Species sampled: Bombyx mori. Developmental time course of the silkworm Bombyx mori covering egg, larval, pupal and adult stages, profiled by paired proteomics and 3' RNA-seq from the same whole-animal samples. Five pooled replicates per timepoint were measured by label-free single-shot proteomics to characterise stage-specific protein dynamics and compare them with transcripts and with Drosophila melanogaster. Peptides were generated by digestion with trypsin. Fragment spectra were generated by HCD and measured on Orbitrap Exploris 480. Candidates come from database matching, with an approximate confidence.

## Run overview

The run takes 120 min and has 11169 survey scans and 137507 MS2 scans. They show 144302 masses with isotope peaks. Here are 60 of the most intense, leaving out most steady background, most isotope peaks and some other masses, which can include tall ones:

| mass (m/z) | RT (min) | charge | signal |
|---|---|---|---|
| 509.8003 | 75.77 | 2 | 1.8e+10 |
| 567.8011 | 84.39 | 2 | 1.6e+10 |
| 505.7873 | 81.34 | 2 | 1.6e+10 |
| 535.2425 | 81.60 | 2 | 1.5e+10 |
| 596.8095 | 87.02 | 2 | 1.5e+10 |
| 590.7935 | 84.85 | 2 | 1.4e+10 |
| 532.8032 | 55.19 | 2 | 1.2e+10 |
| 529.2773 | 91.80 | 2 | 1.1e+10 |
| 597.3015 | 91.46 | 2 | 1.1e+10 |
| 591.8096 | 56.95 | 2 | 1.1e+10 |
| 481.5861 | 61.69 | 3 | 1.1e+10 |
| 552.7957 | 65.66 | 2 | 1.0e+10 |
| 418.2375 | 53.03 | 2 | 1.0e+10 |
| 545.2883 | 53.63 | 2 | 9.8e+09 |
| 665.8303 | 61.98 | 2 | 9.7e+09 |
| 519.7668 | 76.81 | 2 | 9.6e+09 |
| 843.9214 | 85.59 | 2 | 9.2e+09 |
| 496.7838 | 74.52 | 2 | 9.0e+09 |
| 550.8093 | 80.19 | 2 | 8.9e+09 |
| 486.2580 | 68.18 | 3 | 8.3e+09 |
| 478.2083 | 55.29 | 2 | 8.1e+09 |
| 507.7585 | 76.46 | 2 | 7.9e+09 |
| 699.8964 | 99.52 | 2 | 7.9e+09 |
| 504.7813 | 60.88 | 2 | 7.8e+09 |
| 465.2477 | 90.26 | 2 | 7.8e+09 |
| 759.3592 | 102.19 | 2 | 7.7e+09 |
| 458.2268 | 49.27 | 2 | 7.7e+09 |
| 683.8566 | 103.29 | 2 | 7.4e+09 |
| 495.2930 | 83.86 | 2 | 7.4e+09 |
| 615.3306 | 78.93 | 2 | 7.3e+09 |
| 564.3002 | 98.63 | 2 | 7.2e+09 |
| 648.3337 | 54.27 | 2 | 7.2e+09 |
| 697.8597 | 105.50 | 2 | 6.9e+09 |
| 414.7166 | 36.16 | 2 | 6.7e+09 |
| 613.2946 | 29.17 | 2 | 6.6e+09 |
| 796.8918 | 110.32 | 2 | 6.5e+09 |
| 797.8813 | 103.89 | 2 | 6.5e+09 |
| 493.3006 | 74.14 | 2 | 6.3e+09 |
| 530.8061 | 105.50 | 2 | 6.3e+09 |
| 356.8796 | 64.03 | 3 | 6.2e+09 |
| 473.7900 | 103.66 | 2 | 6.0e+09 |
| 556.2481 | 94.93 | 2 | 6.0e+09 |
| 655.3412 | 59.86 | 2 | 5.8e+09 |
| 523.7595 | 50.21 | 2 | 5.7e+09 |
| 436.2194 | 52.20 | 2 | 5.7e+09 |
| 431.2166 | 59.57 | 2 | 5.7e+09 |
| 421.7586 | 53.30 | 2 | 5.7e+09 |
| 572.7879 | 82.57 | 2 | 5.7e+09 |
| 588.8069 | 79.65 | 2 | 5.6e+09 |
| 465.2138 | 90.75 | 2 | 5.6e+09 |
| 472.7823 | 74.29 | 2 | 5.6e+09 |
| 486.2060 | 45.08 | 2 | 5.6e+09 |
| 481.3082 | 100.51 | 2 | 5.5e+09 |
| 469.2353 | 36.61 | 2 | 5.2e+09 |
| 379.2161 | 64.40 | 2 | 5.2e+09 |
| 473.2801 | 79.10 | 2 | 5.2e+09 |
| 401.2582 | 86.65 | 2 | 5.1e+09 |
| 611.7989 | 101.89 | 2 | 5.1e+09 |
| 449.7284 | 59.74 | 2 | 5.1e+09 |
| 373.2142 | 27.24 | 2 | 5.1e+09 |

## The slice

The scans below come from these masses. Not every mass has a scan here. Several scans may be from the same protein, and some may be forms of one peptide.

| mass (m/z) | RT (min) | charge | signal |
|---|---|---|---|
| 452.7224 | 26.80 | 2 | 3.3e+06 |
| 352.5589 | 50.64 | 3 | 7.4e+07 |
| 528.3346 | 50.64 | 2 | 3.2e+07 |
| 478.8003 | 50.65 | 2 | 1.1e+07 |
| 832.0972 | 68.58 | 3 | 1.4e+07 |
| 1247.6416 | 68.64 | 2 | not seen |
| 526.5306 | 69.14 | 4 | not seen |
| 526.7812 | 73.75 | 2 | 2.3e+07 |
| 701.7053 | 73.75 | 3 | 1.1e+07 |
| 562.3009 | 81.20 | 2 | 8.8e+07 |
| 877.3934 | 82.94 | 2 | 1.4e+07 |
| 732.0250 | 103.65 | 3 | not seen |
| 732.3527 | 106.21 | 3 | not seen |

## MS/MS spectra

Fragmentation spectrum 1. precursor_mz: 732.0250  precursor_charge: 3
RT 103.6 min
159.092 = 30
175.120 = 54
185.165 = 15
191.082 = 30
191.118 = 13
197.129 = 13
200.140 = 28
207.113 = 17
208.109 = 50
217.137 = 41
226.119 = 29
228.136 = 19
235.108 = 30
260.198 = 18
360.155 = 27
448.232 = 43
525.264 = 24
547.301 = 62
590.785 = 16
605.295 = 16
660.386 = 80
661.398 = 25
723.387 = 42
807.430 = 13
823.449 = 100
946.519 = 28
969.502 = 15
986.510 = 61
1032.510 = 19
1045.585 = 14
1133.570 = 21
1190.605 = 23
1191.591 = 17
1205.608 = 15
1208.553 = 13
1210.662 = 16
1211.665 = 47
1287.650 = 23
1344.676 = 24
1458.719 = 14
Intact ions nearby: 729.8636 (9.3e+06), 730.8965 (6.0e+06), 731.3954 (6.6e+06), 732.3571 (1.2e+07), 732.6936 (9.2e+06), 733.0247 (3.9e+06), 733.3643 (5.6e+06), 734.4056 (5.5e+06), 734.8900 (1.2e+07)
Likeliest peptide: MPQIEHNGPGFYYLVSWR, 99%
Protein: Hemolin (A0A8R2QSF8)
Peak labels:
ion	m/z
Imm-W	159.092
y1+	175.120
internal PQ	226.119
y3+	448.232
y4+	547.301
y5+	660.386
y6+	823.449
y7+	986.510
y8+	1133.570
y9+	1190.605
b11+	1208.553
y10+	1287.650
y11+	1344.676
y12+	1458.719

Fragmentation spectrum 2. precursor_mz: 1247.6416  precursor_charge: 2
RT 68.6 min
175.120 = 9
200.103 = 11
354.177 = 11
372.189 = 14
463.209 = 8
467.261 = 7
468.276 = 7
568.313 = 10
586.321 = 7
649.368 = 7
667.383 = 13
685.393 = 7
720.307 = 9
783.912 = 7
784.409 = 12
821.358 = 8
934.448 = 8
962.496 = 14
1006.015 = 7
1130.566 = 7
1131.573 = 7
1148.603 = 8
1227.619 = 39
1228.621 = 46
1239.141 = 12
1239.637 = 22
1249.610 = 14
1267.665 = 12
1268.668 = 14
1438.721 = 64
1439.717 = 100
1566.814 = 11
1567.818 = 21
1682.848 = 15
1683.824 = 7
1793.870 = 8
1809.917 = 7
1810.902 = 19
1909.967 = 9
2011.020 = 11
Likeliest peptide: AQATLTVQDKPNPPVLTGAEC(cam)GAR, 99%
Protein: Hemolin (A0A8R2QSF8)
Peak labels:
ion	m/z
y1+	175.120
b2+	200.103
b4-H2O+	354.177
b4+	372.189
y4+	463.209
b5-H2O+	467.261
b6-H2O+	568.313
b6+	586.321
b7-H2O+	667.383
b7+	685.393
y7+	720.307
y15++	783.912
y15++ 13C	784.409
y8+	821.358
y9+	934.448
y11+	1130.566
y11+ 13C	1131.573
y12+	1227.619
y12+ 13C	1228.621
parent-NH3++	1239.141
parent-NH3++ 13C	1239.637
b12+	1267.665
b12+ 13C	1268.668
y14+	1438.721
y14+ 13C	1439.717
y15+	1566.814
y17+	1809.917

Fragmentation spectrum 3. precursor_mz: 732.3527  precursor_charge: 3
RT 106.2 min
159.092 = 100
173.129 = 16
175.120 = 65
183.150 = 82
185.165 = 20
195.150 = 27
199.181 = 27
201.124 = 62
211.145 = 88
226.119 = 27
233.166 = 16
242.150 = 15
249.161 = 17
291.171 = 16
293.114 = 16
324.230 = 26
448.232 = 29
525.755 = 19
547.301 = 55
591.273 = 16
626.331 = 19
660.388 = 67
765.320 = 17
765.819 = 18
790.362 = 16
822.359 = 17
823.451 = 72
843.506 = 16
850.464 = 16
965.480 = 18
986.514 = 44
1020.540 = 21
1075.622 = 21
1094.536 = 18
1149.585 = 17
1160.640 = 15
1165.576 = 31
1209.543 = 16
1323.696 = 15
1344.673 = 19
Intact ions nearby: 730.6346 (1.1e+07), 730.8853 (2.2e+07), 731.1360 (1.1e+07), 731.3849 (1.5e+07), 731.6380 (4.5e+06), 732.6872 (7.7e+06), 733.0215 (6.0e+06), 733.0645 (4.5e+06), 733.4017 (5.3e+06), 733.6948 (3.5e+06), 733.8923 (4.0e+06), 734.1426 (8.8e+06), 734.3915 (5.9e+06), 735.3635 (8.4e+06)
Relative to scan 1, this peptide measures about 0.98 Da heavier. Recurring here: scan 1's y1+, y3+, y4+, y5+, y6+, y7+ and y11+. Shifted by that mass: that scan's b11+ to 1209.543.
Likeliest peptide: MPQIEHN(deam)GPGFYYLVSWR, 80%
Protein: Hemolin (A0A8R2QSF8), if the peptide is right
Peak labels:
ion	m/z
Imm-W	159.092
y1+	175.120
y3+	448.232
y4+	547.301
y5+	660.388
y6+	823.451
y7+	986.514
b11+	1209.543
y11+	1344.673

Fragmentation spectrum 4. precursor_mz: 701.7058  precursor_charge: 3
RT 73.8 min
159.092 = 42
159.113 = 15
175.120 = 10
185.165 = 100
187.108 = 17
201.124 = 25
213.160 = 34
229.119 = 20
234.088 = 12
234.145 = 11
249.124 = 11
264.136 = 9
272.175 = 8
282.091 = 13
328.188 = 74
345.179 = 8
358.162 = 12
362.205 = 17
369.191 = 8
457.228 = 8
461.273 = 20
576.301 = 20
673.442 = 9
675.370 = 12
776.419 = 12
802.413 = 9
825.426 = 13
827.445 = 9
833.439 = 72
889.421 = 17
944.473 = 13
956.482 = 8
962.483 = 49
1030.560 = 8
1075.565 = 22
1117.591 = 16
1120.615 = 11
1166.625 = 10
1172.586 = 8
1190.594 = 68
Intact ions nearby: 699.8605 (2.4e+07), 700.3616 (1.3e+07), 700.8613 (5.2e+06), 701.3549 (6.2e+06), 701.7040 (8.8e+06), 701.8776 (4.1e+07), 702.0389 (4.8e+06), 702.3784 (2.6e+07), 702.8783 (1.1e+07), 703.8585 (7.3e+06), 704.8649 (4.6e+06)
Likeliest peptide: ISWIHN(deam)GKPIEQAELNPR, 80%
Protein: Hemolin (A0A8R2QSF8), if the peptide is right
Peak labels:
ion	m/z
Imm-W	159.092
y1+	175.120
b2+	201.124
y2+	272.175
b3-H2O+	369.191
y14++	802.413
y7+	827.445
y8+	956.482
y10+	1166.625

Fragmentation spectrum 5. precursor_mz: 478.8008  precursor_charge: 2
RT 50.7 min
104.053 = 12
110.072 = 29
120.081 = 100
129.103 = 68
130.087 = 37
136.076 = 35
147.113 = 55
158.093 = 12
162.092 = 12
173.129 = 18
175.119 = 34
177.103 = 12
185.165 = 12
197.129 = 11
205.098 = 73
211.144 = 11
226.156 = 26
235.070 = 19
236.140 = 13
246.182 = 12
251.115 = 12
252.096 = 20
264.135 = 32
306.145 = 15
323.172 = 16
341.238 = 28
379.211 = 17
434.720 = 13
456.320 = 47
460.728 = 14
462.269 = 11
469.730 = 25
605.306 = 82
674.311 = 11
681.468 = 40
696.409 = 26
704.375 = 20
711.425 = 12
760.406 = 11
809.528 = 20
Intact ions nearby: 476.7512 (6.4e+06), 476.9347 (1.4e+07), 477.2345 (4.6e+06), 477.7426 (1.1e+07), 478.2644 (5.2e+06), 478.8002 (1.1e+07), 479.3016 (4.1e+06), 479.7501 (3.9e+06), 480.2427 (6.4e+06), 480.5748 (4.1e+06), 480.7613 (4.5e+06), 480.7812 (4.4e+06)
Likeliest peptide: FGAPKPIVK, 99%
Protein: Hemolin (A0A8R2QSF8)
Peak labels:
ion	m/z
Imm-F	120.081
y1-H2O+	129.103
y1-NH3+	130.087
y1+	147.113
a2+	177.103
b2+	205.098
internal PI	211.144
internal PK	226.156
y2+	246.182
y6++	341.238
y4+	456.320
y6+	681.468
b7+	711.425
y8+	809.528

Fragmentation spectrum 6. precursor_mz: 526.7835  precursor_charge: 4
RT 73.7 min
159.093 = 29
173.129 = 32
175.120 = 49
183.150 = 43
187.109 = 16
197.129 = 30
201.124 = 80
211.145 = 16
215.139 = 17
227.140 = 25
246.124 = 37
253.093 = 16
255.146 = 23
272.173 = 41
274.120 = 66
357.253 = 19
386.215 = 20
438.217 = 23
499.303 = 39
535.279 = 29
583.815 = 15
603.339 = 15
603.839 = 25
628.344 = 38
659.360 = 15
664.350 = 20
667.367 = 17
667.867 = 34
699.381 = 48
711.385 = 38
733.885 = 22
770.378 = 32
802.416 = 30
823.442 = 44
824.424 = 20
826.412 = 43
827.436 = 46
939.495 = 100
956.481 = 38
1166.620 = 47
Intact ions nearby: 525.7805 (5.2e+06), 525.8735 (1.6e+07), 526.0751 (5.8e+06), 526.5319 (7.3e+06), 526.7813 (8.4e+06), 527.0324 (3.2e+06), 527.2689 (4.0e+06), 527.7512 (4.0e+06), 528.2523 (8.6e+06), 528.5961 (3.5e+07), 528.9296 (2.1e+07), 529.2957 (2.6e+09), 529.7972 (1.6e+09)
Likeliest peptide: ISWIHN(deam)GKPIEQAELNPR selected as M+1, 90%
Protein: Hemolin (A0A8R2QSF8)
Peak labels:
ion	m/z
Imm-W	159.093
a2+	173.129
y1+	175.120
internal PI-CO	183.150
b2+	201.124
internal PI	211.145
internal SW-CO	246.124
internal HN(deam)	253.093
y2-NH3+	255.146
y2+	272.173
internal SW	274.120
y3+	386.215
y4+	499.303
y10++	583.815
y5+	628.344
y12-H2O++	667.367
y12-H2O++ 13C	667.867
y6+	699.381
y13++	733.885
y14++	802.416
y7+	827.436
y8+	956.481
y10+	1166.620

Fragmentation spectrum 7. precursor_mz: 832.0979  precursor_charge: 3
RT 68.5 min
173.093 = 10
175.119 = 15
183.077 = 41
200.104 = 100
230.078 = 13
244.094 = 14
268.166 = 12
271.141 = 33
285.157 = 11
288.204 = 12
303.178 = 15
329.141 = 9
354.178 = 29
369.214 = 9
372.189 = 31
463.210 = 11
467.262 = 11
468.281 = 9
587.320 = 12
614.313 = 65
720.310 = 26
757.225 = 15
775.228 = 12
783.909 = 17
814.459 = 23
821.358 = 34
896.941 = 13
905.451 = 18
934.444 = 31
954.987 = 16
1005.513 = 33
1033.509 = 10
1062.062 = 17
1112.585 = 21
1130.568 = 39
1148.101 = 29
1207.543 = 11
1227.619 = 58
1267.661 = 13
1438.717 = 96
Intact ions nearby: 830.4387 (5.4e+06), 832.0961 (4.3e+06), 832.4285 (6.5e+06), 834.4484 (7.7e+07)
The same neutral mass as scan 2, in a different charge state and at about the same time. Recurring here: that scan's y4+, y7+, y8+, y9+, y11+, y12+, y14+ and y15++.
Likeliest peptide: AQATLTVQDKPNPPVLTGAEC(cam)GAR, 99%
Protein: Hemolin (A0A8R2QSF8)
Peak labels:
ion	m/z
internal AT	173.093
y1+	175.119
b2-NH3+	183.077
b2+	200.104
internal QD	244.094
b3+	271.141
y3+	303.178
b4-H2O+	354.178
b4+	372.189
y4+	463.210
b5-H2O+	467.262
internal PVLTG	468.281
y12++	614.313
y7+	720.310
y15++	783.909
y8+	821.358
y17-NH3++	896.941
y17++	905.451
y9+	934.444
y18++	954.987
y19++	1005.513
y10+	1033.509
y20++	1062.062
y21++	1112.585
y11+	1130.568
y22++	1148.101
y12+	1227.619
b12+	1267.661
y14+	1438.717

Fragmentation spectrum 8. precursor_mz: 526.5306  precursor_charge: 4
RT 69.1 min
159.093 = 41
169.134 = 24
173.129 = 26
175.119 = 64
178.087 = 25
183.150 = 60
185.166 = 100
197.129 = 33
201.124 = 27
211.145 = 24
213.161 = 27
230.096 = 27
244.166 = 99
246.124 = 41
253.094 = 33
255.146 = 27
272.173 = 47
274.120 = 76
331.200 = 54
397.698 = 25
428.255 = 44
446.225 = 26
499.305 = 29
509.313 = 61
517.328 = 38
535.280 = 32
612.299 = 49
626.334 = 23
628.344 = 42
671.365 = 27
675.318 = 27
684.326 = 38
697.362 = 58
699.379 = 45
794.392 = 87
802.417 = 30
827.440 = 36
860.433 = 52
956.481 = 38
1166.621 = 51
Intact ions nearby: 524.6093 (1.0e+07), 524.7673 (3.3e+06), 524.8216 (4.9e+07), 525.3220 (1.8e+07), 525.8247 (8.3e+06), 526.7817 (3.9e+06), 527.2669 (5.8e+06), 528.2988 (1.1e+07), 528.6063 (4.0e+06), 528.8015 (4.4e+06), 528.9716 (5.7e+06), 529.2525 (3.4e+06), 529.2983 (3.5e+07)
Likeliest peptide: ISWIHN(deam)GKPIEQAELNPR, 90%
Protein: Hemolin (A0A8R2QSF8)
Peak labels:
ion	m/z
Imm-W	159.093
a2+	173.129
y1+	175.119
b2+	201.124
y2-NH3+	255.146
y2+	272.173
y4+	499.305
y5+	628.344
y6+	699.379
b14-NH3++	794.392
y14++	802.417
y7+	827.440
y8+	956.481
y10+	1166.621

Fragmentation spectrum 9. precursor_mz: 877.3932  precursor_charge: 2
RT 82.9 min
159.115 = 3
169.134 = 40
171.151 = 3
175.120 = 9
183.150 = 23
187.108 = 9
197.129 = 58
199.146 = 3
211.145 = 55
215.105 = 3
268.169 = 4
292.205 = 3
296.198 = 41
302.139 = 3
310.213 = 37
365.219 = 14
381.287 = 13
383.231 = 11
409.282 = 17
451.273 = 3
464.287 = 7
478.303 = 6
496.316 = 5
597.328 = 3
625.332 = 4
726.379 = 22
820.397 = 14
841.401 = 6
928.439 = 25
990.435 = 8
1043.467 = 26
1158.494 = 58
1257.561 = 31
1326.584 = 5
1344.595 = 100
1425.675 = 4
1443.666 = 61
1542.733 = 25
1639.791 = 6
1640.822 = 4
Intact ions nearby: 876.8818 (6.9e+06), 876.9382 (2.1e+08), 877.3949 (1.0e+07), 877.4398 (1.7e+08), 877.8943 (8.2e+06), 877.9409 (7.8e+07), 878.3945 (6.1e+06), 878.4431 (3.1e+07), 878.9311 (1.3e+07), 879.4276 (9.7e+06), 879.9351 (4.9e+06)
Likeliest peptide: DVSFTDVGTYQC(cam)YAK, 60%
Protein: Hemolin (A0A8R2QSF8), if the peptide is right
Peak labels:
ion	m/z
a2+	187.108
b2+	215.105
b3+	302.139
y8+	990.435
Probable second peptide in the scan: IPVVSVDDSDTSSYIR [z=2] - y1+ 175.120, b2+ 211.145, b3+ 310.213, b4+ 409.282, b5+ 496.316, y5+ 625.332, y6+ 726.379, y7+ 841.401, y8+ 928.439, y9+ 1043.467, y10+ 1158.494, y11+ 1257.561, y12+ 1344.595, y13+ 1443.666, y14+ 1542.733, y15+ 1639.791

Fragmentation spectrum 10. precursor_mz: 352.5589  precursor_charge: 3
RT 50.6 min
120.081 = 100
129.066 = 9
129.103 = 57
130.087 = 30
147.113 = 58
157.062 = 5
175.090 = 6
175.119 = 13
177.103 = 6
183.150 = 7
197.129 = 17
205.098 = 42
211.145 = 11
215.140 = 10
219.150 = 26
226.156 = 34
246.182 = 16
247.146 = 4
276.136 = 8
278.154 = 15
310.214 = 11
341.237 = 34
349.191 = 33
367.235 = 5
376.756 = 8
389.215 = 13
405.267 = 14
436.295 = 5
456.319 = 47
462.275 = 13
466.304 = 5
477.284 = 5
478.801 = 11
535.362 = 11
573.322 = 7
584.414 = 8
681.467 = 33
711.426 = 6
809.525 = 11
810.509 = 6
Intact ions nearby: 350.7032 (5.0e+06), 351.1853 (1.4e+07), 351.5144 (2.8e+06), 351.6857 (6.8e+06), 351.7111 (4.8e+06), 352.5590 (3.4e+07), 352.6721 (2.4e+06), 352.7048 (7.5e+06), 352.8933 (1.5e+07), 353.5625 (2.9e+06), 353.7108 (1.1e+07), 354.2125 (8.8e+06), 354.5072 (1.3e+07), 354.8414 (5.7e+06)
Compared with scan 5, the neutral mass is about 99.07 Da heavier. The two peak together, so the shorter may have broken off the longer in the ion source. Recurring here: scan 5's y1+, y2+, y4+, y6+, y6++ and y8+.
Likeliest peptide: VFGAPKPIVK, 99%
Protein: Hemolin (A0A8R2QSF8)
Peak labels:
ion	m/z
Imm-F	120.081
internal GA	129.066
y1-H2O+	129.103
y1-NH3+	130.087
y1+	147.113
internal FG-CO	177.103
internal PI-CO	183.150
internal FG	205.098
internal PI	211.145
a2+	219.150
internal PK	226.156
y2+	246.182
b2+	247.146
internal FGA	276.136
internal PIV	310.214
y6++	341.237
y7++	376.756
y8++	405.267
internal PKPI	436.295
y4+	456.319
y9++	478.801
internal PKPIV	535.362
y5+	584.414
y6+	681.467
y8+	809.525

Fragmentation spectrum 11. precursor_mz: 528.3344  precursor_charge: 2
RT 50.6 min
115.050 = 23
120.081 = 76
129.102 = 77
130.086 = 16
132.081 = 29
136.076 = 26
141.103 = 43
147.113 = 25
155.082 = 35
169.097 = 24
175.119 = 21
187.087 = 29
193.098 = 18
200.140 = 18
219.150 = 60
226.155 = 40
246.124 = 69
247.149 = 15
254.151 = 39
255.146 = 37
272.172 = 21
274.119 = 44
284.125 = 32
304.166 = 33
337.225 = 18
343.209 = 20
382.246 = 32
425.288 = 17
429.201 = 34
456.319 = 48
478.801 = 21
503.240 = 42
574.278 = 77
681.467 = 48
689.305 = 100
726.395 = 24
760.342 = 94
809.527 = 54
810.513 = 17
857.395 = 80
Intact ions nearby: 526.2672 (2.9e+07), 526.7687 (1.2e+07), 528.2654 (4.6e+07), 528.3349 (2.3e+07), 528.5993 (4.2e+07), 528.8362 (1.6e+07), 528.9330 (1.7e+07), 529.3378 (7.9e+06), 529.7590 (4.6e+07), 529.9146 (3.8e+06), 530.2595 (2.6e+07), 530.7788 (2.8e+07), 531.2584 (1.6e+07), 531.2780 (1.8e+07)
The same neutral mass as scan 10, in a different charge state and at about the same time. The peaks in common include that scan's y1+, y4+, y6+, y8+ and y9++.
Likeliest peptide: VFGAPKPIVK, 99%
Protein: Hemolin (A0A8R2QSF8)
Peak labels:
ion	m/z
Imm-F	120.081
y1-H2O+	129.102
y1-NH3+	130.086
y1+	147.113
a2+	219.150
b3+	304.166
y4+	456.319
y9++	478.801
y6+	681.467
y8+	809.527
Probable second peptide in the scan: SWAKPGVPADAC(cam)APR [z=3] - y1+ 175.119, y2+ 272.172, b2+ 274.119, y3+ 343.209, y4+ 503.240, y5+ 574.278, y6+ 689.305, b7+ 726.395, y7+ 760.342, y8+ 857.395

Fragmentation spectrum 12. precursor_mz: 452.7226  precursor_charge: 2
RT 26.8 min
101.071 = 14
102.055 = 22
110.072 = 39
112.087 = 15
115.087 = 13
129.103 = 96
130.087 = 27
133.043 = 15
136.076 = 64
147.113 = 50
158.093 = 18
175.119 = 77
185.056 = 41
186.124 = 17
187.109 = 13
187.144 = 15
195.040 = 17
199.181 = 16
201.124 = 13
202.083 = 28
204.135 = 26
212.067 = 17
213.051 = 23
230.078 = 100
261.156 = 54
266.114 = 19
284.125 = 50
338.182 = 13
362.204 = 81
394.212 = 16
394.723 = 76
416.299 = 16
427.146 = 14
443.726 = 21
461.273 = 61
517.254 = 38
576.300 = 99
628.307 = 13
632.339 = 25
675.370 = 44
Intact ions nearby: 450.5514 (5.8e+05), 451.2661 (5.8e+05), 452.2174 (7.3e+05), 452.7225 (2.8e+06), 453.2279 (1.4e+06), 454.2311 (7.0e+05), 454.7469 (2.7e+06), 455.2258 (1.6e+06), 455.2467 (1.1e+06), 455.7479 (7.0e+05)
Likeliest peptide: DNVDVTGGK, 99%
Protein: Hemolin (A0A8R2QSF8)
Peak labels:
ion	m/z
y1-H2O+	129.103
y1-NH3+	130.087
y1+	147.113
y2-H2O+	186.124
y2-NH3+	187.109
internal VT	201.124
a2+	202.083
y2+	204.135
b2-H2O+	212.067
b2-NH3+	213.051
b2+	230.078
y3+	261.156
y4+	362.204
b4-NH3+	427.146
y5+	461.273
y6+	576.300
y7+	675.370

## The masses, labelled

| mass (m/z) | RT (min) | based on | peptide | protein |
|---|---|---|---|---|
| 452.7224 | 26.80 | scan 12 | DNVDVTGGK | Hemolin (A0A8R2QSF8) |
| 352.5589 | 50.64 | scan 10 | VFGAPKPIVK | Hemolin (A0A8R2QSF8) |
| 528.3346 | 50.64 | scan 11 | VFGAPKPIVK | Hemolin (A0A8R2QSF8) |
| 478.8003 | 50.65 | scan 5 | FGAPKPIVK | Hemolin (A0A8R2QSF8) |
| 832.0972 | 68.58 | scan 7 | AQATLTVQDKPNPPVLTGAEC(cam)GAR | Hemolin (A0A8R2QSF8) |
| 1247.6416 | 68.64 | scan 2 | AQATLTVQDKPNPPVLTGAEC(cam)GAR | Hemolin (A0A8R2QSF8) |
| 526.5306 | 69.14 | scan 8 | ISWIHN(deam)GKPIEQAELNPR | Hemolin (A0A8R2QSF8) |
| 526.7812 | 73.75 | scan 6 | ISWIHN(deam)GKPIEQAELNPR selected as M+1 | Hemolin (A0A8R2QSF8) |
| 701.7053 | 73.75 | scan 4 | ISWIHN(deam)GKPIEQAELNPR (uncertain) | Hemolin (A0A8R2QSF8), if the peptide is right |
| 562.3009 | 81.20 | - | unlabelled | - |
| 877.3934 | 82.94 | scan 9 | DVSFTDVGTYQC(cam)YAK (uncertain) | Hemolin (A0A8R2QSF8), if the peptide is right |
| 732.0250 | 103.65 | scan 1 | MPQIEHNGPGFYYLVSWR | Hemolin (A0A8R2QSF8) |
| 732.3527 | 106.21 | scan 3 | MPQIEHN(deam)GPGFYYLVSWR (uncertain) | Hemolin (A0A8R2QSF8), if the peptide is right |

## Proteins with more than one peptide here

- Scans 1, 2, 5, 6, 7, 8, 10, 11 and 12: 6 peptides of Hemolin (A0A8R2QSF8). These scans cover residues 364-381, 449-458, 462-470, 599-622 and 731-748 of its 1255 residues. Scans 3, 4 and 9 may belong here too.